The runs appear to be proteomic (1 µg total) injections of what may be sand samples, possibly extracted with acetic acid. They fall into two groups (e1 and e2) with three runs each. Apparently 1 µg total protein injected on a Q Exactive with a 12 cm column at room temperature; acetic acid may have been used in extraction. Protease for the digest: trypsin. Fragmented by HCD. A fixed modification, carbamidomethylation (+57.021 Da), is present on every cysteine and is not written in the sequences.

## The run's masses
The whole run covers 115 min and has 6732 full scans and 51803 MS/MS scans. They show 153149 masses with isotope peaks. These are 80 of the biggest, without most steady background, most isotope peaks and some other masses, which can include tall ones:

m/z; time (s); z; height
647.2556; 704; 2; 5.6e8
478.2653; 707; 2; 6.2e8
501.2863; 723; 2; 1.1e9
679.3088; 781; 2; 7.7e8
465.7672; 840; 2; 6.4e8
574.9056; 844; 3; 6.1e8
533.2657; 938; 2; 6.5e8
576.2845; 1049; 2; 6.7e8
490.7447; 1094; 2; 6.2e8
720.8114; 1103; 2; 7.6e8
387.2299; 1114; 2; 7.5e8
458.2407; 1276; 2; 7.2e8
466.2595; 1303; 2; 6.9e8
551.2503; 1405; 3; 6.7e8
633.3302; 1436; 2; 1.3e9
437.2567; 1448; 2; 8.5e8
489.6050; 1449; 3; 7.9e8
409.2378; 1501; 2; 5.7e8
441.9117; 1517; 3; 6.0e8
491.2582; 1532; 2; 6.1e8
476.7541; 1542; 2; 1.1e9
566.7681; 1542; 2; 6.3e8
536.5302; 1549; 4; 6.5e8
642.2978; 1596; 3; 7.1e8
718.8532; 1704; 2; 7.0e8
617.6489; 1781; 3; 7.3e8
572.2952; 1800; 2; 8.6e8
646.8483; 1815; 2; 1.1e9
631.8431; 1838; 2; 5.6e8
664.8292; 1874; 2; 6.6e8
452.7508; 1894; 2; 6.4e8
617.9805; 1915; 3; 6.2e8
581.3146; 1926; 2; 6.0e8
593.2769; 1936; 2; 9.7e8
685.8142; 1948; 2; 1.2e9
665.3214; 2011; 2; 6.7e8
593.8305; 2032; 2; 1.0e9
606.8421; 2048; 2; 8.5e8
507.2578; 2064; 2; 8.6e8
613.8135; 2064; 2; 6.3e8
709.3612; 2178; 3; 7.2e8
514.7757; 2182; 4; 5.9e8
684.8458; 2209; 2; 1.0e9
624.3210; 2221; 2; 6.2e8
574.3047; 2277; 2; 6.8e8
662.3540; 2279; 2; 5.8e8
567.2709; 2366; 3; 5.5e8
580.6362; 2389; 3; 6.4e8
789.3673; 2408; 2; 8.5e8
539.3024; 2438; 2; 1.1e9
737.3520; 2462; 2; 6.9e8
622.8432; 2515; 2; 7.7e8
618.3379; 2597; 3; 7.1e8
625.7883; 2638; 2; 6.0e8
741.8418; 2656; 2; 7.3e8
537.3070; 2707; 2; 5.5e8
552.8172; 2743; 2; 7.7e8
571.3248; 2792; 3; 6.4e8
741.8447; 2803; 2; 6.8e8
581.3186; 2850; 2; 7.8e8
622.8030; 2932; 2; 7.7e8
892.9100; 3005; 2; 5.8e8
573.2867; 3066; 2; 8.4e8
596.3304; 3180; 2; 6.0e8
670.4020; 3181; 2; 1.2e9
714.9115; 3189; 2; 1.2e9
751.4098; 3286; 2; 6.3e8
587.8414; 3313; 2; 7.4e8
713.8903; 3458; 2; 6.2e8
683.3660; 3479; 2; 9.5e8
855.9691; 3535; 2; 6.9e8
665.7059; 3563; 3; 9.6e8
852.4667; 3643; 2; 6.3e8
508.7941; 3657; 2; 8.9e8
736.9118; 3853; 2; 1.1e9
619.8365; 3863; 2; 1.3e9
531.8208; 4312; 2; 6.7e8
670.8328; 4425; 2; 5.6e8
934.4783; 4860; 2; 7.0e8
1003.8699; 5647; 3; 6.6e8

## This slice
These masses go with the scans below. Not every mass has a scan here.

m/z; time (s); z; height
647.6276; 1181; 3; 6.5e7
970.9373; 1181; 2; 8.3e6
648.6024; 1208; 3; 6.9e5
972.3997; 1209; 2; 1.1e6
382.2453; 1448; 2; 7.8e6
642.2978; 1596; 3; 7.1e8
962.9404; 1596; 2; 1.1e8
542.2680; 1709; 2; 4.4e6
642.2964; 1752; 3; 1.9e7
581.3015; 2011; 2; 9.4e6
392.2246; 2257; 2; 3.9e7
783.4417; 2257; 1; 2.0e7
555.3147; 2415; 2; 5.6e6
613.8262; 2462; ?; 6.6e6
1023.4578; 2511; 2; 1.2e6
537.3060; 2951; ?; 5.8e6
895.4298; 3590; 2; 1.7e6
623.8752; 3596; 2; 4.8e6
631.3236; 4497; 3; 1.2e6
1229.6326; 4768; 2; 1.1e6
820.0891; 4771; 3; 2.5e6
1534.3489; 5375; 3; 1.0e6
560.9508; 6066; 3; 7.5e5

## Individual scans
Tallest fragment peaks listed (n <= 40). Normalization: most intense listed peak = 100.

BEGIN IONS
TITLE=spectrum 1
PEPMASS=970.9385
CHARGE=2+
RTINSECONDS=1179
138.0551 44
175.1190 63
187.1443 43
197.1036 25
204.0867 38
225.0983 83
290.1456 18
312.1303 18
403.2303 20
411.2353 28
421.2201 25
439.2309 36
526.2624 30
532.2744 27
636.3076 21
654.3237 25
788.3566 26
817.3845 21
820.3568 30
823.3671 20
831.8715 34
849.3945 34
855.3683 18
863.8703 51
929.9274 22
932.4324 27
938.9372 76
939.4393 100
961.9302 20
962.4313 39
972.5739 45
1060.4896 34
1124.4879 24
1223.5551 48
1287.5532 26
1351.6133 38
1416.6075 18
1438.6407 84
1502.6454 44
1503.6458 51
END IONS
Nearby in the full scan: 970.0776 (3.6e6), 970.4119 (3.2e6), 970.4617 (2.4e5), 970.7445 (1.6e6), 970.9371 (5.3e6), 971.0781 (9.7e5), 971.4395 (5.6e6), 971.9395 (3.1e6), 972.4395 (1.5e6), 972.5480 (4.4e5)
Proposed sequence: TISHSQYQM(ox)STEEIDR, very strong, 99%
Explained peaks:
| m/z | ion |
|---|---|
| 175.12 | y1 |
| 187.14 | a2 |
| 197.10 | SH-28 internal |
| 225.10 | SH internal |
| 290.15 | y2 |
| 312.13 | SHS internal |
| 403.23 | y3 |
| 411.24 | a4 |
| 421.22 | b4-18 |
| 439.23 | b4 |
| 526.26 | b5 |
| 532.27 | y4 |
| 636.31 | b6-18 |
| 654.32 | b6 |
| 788.36 | y13-64(2+) |
| 817.38 | b7 |
| 820.36 | y13(2+) |
| 831.87 | y14-64(2+) |
| 849.39 | y7 |
| 863.87 | y14(2+) |
| 932.43 | y8-64 |
| 938.94 | parent-64(2+) |
| 939.44 | parent-64(2+) M+1 |
| 961.93 | parent-18(2+) |
| 962.43 | parent-17(2+) |
| 1060.49 | y9-64 |
| 1124.49 | y9 |
| 1223.56 | y10-64 |
| 1287.55 | y10 |
| 1351.61 | y11-64 |
| 1438.64 | y12-64 |
| 1502.65 | y12 |
| 1503.65 | y12 M+1 |

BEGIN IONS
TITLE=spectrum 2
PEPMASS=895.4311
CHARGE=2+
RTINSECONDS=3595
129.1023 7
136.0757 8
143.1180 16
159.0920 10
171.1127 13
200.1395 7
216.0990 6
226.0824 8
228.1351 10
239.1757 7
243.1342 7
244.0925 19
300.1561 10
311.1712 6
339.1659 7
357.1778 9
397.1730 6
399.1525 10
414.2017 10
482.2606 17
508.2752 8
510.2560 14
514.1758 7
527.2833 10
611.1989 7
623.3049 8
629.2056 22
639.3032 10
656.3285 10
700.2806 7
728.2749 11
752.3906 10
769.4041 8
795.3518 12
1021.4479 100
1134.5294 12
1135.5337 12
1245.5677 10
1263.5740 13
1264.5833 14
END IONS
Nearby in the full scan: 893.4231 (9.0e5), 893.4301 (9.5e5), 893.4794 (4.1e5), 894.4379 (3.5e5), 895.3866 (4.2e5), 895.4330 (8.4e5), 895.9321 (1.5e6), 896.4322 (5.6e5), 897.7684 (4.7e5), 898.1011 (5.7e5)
Proposed sequence: GLENIEIPEGDDDVFK, very strong, 99%
Explained peaks:
| m/z | ion |
|---|---|
| 129.10 | y1-18 |
| 143.12 | a2 |
| 171.11 | b2 |
| 200.14 | NI-28 internal |
| 216.10 | EN-28 internal |
| 226.08 | EN-18 internal |
| 228.14 | NI internal |
| 243.13 | LE internal |
| 244.09 | EN internal |
| 300.16 | b3 |
| 339.17 | LEN-18 internal |
| 357.18 | LEN internal |
| 397.17 | b4-17 |
| 399.15 | PEGD internal |
| 414.20 | b4 |
| 508.28 | y4 |
| 510.26 | b5-17 |
| 514.18 | PEGDD internal |
| 527.28 | b5 |
| 623.30 | y5 |
| 629.21 | PEGDDD internal |
| 639.30 | b6-17 |
| 656.33 | b6 |
| 752.39 | b7-17 |
| 769.40 | b7 |
| 795.35 | y7 |
| 1021.45 | y9 |
| 1134.53 | y10 |
| 1135.53 | y10 M+1 |
| 1245.57 | y11-18 |
| 1263.57 | y11 |
| 1264.58 | b12-18 |

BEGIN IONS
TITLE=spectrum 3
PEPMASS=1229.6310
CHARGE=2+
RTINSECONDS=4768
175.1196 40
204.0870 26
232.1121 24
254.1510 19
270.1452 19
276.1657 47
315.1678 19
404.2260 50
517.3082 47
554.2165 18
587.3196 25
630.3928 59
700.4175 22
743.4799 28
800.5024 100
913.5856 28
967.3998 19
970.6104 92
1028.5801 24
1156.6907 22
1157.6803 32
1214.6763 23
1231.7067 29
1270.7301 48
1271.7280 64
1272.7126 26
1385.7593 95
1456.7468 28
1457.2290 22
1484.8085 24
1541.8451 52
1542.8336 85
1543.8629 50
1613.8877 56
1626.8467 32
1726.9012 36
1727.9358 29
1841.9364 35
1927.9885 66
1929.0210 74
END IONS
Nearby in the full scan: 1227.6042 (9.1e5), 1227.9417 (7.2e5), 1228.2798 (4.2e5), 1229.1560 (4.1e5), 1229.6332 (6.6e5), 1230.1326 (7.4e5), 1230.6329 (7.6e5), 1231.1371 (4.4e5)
Proposed sequence: GLTCVSNNAGVDNWGLGLLLQTR, very strong, 99%
Explained peaks:
| m/z | ion |
|---|---|
| 175.12 | y1 |
| 254.15 | b3-18 |
| 276.17 | y2 |
| 404.23 | y3 |
| 517.31 | y4 |
| 630.39 | y5 |
| 743.48 | y6 |
| 800.50 | y7 |
| 913.59 | y8 |
| 970.61 | y9 |
| 1156.69 | y10 |
| 1270.73 | y11 |
| 1271.73 | y11 M+1 |
| 1385.76 | y12 |
| 1484.81 | y13 |
| 1541.85 | y14 |
| 1726.90 | y16 |
| 1927.99 | y18 |

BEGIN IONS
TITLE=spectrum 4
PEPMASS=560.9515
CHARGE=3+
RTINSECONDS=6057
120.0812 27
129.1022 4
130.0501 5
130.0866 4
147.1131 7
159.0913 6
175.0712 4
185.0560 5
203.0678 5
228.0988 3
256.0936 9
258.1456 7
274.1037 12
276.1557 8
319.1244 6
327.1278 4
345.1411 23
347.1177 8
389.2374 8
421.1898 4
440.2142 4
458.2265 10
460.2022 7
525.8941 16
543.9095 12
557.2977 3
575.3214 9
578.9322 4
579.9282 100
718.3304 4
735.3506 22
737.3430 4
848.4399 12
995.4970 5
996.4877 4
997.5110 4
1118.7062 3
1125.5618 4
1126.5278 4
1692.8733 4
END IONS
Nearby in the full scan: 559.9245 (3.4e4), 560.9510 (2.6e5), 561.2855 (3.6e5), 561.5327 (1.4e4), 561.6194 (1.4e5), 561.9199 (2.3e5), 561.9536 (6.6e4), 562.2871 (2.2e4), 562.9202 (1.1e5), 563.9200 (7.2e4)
Proposed sequence: DSAALVEFLCWLEK, very strong, 99%
Explained peaks:
| m/z | ion |
|---|---|
| 120.08 | Imm-F |
| 129.10 | y1-18 |
| 130.09 | y1-17 |
| 147.11 | y1 |
| 159.09 | Imm-W |
| 175.07 | a2 |
| 185.06 | b2-18 |
| 203.07 | b2 |
| 256.09 | b3-18 |
| 258.15 | y2-18 |
| 274.10 | b3 |
| 276.16 | y2 |
| 319.12 | CW-28 internal |
| 327.13 | b4-18 |
| 345.14 | b4 |
| 347.12 | CW internal |
| 389.24 | y3 |
| 421.19 | FLC internal |
| 440.21 | b5-18 |
| 458.23 | b5 |
| 460.20 | LCW internal |
| 557.30 | b6 |
| 575.32 | y4 |
| 718.33 | y5-17 |
| 735.35 | y5 |
| 848.44 | y6 |
| 995.50 | y7 |

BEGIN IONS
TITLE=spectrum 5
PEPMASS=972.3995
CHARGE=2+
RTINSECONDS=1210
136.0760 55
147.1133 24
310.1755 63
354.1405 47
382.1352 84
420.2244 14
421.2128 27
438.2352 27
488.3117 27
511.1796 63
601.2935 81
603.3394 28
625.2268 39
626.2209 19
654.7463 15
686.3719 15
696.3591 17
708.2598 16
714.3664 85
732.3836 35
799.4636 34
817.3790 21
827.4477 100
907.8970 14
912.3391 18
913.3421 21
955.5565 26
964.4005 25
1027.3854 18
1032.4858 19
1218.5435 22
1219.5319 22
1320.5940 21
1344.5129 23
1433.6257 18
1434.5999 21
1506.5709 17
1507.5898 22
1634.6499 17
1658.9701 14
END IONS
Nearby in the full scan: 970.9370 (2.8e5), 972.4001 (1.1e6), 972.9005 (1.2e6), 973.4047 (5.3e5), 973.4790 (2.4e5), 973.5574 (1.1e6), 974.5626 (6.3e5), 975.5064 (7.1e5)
Proposed sequence: (ac)-SDHENTGENTSEYQYK, very strong, 99%
Explained peaks:
| m/z | ion |
|---|---|
| 136.08 | Imm-Y |
| 147.11 | y1 |
| 310.18 | y2 |
| 354.14 | a3 |
| 382.14 | b3 |
| 420.22 | y3-18 |
| 421.21 | y3-17 |
| 438.24 | y3 |
| 511.18 | b4 |
| 601.29 | y4 |
| 625.23 | b5 |
| 708.26 | b6-18 |
| 817.38 | y6 |
| 907.90 | y15(2+) |
| 912.34 | b8 |
| 1032.49 | y8 |
| 1218.54 | y10 |
| 1433.63 | y12 |
| 1506.57 | b13 |
| 1634.65 | b14 |

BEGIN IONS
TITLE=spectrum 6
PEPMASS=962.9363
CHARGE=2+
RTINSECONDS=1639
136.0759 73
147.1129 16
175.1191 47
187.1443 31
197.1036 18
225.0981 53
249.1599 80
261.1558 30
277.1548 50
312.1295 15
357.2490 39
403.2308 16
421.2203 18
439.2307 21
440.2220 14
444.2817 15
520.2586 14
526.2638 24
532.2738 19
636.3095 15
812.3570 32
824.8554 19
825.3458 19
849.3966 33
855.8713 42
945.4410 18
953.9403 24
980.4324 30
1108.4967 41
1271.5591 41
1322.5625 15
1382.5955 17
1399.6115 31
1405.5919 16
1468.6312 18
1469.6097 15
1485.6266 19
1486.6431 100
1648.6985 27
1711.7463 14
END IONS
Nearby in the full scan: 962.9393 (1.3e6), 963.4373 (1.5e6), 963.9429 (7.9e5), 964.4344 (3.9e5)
Against scan 1, this peptide measures about 16.00 Da lighter. Recurring here: that scan's b4, b5, y1, y3, y4 and y7. Shifted by that mass, divided by the ion's charge: that scan's y9 to 1108.50, y10 to 1271.56, y12 to 1486.64, y13(2+) to 812.36, y14(2+) to 855.87.
Proposed sequence: TISHSQYQMSTEEIDR, strong, 90%
Explained peaks:
| m/z | ion |
|---|---|
| 136.08 | Imm-Y |
| 175.12 | y1 |
| 187.14 | a2 |
| 197.10 | SH-28 internal |
| 225.10 | SH internal |
| 312.13 | SHS internal |
| 403.23 | y3 |
| 421.22 | b4-18 |
| 439.23 | b4 |
| 526.26 | b5 |
| 532.27 | y4 |
| 636.31 | b6-18 |
| 812.36 | y13(2+) |
| 849.40 | y7 |
| 855.87 | y14(2+) |
| 945.44 | b8 |
| 953.94 | parent-18(2+) |
| 980.43 | y8 |
| 1108.50 | y9 |
| 1271.56 | y10 |
| 1382.60 | y11-17 |
| 1399.61 | y11 |
| 1468.63 | y12-18 |
| 1469.61 | y12-17 |
| 1486.64 | y12 |

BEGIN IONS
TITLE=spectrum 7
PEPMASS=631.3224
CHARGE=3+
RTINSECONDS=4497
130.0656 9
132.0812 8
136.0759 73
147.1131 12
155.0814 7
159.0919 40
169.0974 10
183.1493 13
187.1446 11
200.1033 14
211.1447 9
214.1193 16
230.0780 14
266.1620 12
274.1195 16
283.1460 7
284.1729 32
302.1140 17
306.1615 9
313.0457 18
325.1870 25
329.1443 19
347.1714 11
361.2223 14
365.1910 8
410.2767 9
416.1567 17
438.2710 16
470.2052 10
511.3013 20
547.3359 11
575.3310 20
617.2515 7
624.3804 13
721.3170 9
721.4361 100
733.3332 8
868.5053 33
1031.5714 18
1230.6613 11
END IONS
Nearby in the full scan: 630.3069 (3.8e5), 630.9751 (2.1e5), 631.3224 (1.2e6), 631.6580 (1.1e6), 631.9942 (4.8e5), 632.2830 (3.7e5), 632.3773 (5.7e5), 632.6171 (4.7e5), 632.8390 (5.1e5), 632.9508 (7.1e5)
Proposed sequence: VNDWFAQYFPINLHK, very strong, 99%
Explained peaks:
| m/z | ion |
|---|---|
| 136.08 | Imm-Y |
| 147.11 | y1 |
| 159.09 | Imm-W |
| 183.15 | PI-28 internal |
| 200.10 | AQ internal |
| 211.14 | PI internal |
| 214.12 | b2 |
| 230.08 | ND internal |
| 266.16 | y2-18 |
| 274.12 | DW-28 internal |
| 284.17 | y2 |
| 302.11 | DW internal |
| 325.19 | PIN internal |
| 329.14 | b3 |
| 347.17 | FAQ internal |
| 361.22 | y6(2+) |
| 365.19 | NLH internal |
| 416.16 | NDW internal |
| 438.27 | PINL internal |
| 511.30 | y4 |
| 575.33 | PINLH internal |
| 624.38 | y5 |
| 721.44 | y6 |
| 733.33 | b6 |
| 868.51 | y7 |
| 1031.57 | y8 |
| 1230.66 | y10 |

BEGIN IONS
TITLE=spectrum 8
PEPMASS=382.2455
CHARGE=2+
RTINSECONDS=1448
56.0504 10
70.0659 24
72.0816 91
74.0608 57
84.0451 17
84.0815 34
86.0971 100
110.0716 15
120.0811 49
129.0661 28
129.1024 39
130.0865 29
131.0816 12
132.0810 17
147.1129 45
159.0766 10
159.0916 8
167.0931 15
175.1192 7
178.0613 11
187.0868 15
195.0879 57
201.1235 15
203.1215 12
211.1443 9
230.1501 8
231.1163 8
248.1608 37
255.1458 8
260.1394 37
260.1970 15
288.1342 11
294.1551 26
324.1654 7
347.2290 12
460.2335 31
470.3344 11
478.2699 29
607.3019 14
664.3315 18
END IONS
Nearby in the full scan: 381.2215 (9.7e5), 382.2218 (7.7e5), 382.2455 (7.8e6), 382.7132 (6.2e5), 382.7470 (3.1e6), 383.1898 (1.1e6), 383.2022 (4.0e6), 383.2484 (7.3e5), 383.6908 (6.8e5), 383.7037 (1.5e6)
Proposed sequence: GHVPILK, strong, 90%
Explained peaks:
| m/z | ion |
|---|---|
| 70.07 | Imm-P |
| 72.08 | Imm-V |
| 84.08 | Imm-K-17 |
| 86.10 | Imm-L/I |
| 110.07 | Imm-H |
| 129.10 | y1-18 |
| 130.09 | y1-17 |
| 147.11 | y1 |
| 167.09 | a2 |
| 195.09 | b2 |
| 211.14 | PI internal |
| 260.20 | y2 |
| 294.16 | b3 |
| 470.33 | y4 |

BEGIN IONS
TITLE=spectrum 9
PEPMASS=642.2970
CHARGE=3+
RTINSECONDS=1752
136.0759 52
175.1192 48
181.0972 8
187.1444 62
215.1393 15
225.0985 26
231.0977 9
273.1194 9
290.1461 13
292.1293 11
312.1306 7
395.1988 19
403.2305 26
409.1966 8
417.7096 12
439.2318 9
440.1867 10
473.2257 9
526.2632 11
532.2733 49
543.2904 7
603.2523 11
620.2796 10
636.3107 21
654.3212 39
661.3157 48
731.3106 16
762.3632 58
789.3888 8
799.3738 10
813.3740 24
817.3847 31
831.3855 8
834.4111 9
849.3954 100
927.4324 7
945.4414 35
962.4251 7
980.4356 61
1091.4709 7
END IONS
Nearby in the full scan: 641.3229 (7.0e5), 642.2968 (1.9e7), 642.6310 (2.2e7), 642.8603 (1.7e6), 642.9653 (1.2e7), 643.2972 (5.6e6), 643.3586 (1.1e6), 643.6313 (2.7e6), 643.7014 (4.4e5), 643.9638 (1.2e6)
Same neutral mass as scan 6, at another charge, but 2 min later. Recurring here: scan 6's b4, b5, b8, y1, y3, y4, y7 and y8.
Proposed sequence: TISHSQYQMSTEEIDR, very strong, 99%
Explained peaks:
| m/z | ion |
|---|---|
| 136.08 | Imm-Y |
| 175.12 | y1 |
| 187.14 | a2 |
| 215.14 | b2 |
| 225.10 | SH internal |
| 231.10 | TE internal |
| 273.12 | y2-17 |
| 290.15 | y2 |
| 292.13 | QY internal |
| 312.13 | SHS internal |
| 403.23 | y3 |
| 409.20 | b7(2+) |
| 439.23 | b4 |
| 440.19 | SHSQ internal |
| 473.23 | b8(2+) |
| 526.26 | b5 |
| 532.27 | y4 |
| 636.31 | b6-18 |
| 654.32 | b6 |
| 661.32 | y5 |
| 762.36 | y6 |
| 789.39 | a7 |
| 799.37 | b7-18 |
| 817.38 | b7 |
| 831.39 | y7-18 |
| 849.40 | y7 |
| 927.43 | b8-18 |
| 945.44 | b8 |
| 962.43 | y8-18 |
| 980.44 | y8 |
| 1091.47 | y9-17 |

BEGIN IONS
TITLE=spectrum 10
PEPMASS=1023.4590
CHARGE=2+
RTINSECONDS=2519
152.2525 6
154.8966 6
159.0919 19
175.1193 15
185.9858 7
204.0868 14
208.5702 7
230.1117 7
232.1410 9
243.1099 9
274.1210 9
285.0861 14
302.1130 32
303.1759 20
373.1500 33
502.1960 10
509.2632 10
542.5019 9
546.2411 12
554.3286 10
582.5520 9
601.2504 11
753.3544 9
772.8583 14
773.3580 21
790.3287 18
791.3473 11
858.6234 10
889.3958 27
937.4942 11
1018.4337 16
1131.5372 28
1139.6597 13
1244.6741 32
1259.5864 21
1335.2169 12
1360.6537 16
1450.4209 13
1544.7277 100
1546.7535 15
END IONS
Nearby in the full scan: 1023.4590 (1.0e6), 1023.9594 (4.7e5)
Proposed sequence: WDAEPSTQLEVNEEDAGR, very strong, 99%
Explained peaks:
| m/z | ion |
|---|---|
| 159.09 | Imm-W |
| 175.12 | y1 |
| 230.11 | TQ internal |
| 232.14 | y2 |
| 274.12 | a2 |
| 302.11 | b2 |
| 303.18 | y3 |
| 373.15 | b3 |
| 502.20 | b4 |
| 772.86 | y14(2+) |
| 773.36 | y14(2+) M+1 |
| 790.33 | y7 |
| 889.40 | y8 |
| 1018.43 | y9 |
| 1131.54 | y10 |
| 1259.59 | y11 |
| 1360.65 | y12 |
| 1544.73 | y14 |

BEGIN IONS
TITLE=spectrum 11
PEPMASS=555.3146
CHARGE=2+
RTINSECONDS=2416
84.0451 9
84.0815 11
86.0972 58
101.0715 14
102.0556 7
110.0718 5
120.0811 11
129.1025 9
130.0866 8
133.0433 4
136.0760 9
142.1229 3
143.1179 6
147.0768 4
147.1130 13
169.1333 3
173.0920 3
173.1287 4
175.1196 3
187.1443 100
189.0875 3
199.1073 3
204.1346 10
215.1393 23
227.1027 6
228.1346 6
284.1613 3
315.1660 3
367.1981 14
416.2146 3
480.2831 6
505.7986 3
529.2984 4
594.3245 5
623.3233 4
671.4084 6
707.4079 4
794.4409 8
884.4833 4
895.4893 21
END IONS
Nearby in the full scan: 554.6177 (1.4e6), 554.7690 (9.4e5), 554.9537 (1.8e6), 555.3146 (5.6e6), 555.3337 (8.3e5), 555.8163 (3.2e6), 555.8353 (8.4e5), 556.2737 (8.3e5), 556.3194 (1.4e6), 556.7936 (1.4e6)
Proposed sequence: TLTSLNLYGK, very strong, 99%
Explained peaks:
| m/z | ion |
|---|---|
| 84.08 | Imm-K-17 |
| 86.10 | Imm-L/I |
| 129.10 | y1-18 |
| 130.09 | y1-17 |
| 136.08 | Imm-Y |
| 147.11 | y1 |
| 187.14 | a2 |
| 189.09 | TS internal |
| 204.13 | y2 |
| 215.14 | b2 |
| 228.13 | LN internal |
| 315.17 | SLN internal |
| 367.20 | y3 |
| 416.21 | TSLN internal |
| 480.28 | y4 |
| 594.32 | y5 |
| 707.41 | y6 |
| 794.44 | y7 |
| 895.49 | y8 |

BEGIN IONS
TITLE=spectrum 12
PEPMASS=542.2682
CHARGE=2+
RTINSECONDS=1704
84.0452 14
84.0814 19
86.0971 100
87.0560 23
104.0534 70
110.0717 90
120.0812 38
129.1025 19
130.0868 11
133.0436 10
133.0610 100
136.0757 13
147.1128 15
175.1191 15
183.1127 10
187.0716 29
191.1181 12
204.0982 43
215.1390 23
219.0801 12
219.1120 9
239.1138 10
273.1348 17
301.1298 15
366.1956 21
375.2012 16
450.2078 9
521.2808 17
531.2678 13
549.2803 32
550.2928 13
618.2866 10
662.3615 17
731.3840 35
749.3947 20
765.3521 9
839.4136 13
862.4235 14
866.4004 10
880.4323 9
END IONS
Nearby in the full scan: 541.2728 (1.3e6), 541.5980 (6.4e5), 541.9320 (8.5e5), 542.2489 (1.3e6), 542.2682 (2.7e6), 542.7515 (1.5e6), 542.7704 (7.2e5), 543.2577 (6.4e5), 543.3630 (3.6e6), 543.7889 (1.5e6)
Proposed sequence: HTGPGVLSMAN, very strong, 99%
Explained peaks:
| m/z | ion |
|---|---|
| 86.10 | Imm-L/I |
| 87.06 | Imm-N |
| 104.05 | Imm-M |
| 110.07 | Imm-H |
| 133.06 | y1 |
| 187.07 | y2-17 |
| 204.10 | y2 |
| 219.08 | SM internal |
| 239.11 | b2 |
| 366.20 | b8-18(2+) |
| 375.20 | b8(2+) |
| 450.21 | b5 |
| 521.28 | a6 |
| 531.27 | b6-18 |
| 549.28 | b6 |
| 662.36 | b7 |
| 731.38 | b8-18 |
| 749.39 | b8 |
| 862.42 | b9-18 |
| 880.43 | b9 |

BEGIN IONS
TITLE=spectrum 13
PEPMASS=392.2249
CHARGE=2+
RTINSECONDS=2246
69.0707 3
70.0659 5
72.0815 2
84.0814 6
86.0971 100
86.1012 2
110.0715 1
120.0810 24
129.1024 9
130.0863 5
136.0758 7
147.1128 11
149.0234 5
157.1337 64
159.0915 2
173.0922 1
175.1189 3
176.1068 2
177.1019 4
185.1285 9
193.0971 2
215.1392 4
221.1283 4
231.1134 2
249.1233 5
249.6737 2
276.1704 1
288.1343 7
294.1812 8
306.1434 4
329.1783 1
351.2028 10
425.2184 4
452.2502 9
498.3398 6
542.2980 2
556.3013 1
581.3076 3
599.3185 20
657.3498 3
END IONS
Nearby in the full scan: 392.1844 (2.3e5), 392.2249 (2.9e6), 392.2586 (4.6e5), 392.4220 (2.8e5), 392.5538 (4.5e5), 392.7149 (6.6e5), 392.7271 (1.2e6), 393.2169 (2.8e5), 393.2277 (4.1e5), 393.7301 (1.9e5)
Proposed sequence: AIFTGFK, very strong, 99%
Explained peaks:
| m/z | ion |
|---|---|
| 84.08 | Imm-K-17 |
| 86.10 | Imm-L/I |
| 120.08 | Imm-F |
| 129.10 | y1-18 |
| 130.09 | y1-17 |
| 147.11 | y1 |
| 157.13 | a2 |
| 185.13 | b2 |
| 221.13 | FT-28 internal |
| 231.11 | FT-18 internal |
| 249.12 | FT internal |
| 276.17 | y2-18 |
| 288.13 | FTG-18 internal |
| 294.18 | y2 |
| 306.14 | FTG internal |
| 351.20 | y3 |
| 452.25 | y4 |
| 581.31 | y5-18 |
| 599.32 | y5 |

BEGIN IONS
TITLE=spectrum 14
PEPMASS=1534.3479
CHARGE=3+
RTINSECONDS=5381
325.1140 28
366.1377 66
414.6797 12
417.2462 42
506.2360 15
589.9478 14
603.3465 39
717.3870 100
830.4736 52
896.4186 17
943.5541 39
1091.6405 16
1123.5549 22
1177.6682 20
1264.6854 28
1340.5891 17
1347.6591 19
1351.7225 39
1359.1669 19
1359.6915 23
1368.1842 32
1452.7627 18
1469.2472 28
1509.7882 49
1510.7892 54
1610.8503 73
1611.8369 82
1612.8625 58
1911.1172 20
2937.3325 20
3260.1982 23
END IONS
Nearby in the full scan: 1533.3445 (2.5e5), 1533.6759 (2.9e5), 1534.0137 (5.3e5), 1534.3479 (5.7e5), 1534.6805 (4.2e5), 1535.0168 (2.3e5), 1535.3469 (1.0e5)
Proposed sequence: not identified

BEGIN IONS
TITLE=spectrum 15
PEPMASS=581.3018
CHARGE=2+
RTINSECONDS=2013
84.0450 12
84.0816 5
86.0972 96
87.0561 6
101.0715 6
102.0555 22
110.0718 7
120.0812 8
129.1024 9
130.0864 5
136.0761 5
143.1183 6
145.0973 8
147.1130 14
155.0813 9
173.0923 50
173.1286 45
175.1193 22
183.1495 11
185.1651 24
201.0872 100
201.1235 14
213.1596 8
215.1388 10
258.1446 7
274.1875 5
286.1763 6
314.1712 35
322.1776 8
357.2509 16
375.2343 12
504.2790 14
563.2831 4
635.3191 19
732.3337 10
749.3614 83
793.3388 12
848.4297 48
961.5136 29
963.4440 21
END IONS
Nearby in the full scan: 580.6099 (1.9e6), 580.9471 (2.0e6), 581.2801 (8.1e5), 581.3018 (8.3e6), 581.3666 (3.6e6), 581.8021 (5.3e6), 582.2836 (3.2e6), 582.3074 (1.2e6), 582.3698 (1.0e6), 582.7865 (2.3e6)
Proposed sequence: AELVNMETVR, very strong, 99%
Explained peaks:
| m/z | ion |
|---|---|
| 84.05 | Imm-E-18 |
| 86.10 | Imm-L/I |
| 87.06 | Imm-N |
| 102.06 | Imm-E |
| 173.09 | a2 |
| 173.13 | TV-28 internal |
| 175.12 | y1 |
| 185.17 | LV-28 internal |
| 201.09 | b2 |
| 201.12 | TV internal |
| 213.16 | LV internal |
| 274.19 | y2 |
| 286.18 | a3 |
| 314.17 | b3 |
| 375.23 | y3 |
| 504.28 | y4 |
| 635.32 | y5 |
| 732.33 | y6-17 |
| 749.36 | y6 |
| 848.43 | y7 |
| 961.51 | y8 |

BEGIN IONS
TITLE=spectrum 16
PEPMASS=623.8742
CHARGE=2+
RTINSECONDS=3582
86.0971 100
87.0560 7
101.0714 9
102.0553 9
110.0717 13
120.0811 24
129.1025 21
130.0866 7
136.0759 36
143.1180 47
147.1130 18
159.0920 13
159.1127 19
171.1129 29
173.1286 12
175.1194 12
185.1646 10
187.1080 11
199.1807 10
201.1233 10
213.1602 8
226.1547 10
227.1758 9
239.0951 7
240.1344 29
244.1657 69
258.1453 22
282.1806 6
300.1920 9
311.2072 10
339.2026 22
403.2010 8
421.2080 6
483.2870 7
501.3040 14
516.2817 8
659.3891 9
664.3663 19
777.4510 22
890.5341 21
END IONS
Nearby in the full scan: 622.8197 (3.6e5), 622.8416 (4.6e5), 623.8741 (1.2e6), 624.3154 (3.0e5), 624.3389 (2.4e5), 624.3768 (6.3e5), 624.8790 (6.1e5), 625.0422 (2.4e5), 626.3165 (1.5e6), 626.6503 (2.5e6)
Proposed sequence: GLSVLLYGSIPK, very strong, 99%
Explained peaks:
| m/z | ion |
|---|---|
| 86.10 | Imm-L/I |
| 129.10 | y1-18 |
| 130.09 | y1-17 |
| 136.08 | Imm-Y |
| 143.12 | a2 |
| 147.11 | y1 |
| 159.11 | SV-28 internal |
| 171.11 | b2 |
| 173.13 | LS-28 internal |
| 185.16 | VL-28 internal |
| 187.11 | SV internal |
| 199.18 | LL-28 internal |
| 201.12 | LS internal |
| 213.16 | VL internal |
| 226.15 | y2-18 |
| 227.18 | LL internal |
| 240.13 | b3-18 |
| 244.17 | y2 |
| 258.15 | b3 |
| 282.18 | LSV-18 internal |
| 300.19 | LSV internal |
| 339.20 | b4-18 |
| 421.21 | LYGS internal |
| 501.30 | y5 |
| 664.37 | y6 |
| 777.45 | y7 |
| 890.53 | y8 |

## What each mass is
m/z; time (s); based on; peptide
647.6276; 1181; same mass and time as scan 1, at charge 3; TISHSQYQM(ox)STEEIDR
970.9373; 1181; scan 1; TISHSQYQM(ox)STEEIDR
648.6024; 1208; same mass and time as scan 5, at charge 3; (ac)-SDHENTGENTSEYQYK
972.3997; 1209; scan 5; (ac)-SDHENTGENTSEYQYK
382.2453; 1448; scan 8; GHVPILK
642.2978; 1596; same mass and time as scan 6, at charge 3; TISHSQYQMSTEEIDR
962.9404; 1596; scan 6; TISHSQYQMSTEEIDR
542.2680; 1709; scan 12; HTGPGVLSMAN
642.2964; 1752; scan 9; TISHSQYQMSTEEIDR
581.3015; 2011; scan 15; AELVNMETVR
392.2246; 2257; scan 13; AIFTGFK
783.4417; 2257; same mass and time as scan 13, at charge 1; AIFTGFK
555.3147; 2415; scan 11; TLTSLNLYGK
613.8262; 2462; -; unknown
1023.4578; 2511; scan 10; WDAEPSTQLEVNEEDAGR
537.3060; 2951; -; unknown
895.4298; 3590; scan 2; GLENIEIPEGDDDVFK
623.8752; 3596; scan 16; GLSVLLYGSIPK
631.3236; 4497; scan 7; VNDWFAQYFPINLHK
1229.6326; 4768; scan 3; GLTCVSNNAGVDNWGLGLLLQTR
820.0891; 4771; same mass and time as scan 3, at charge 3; GLTCVSNNAGVDNWGLGLLLQTR
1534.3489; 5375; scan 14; unknown
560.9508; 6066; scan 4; DSAALVEFLCWLEK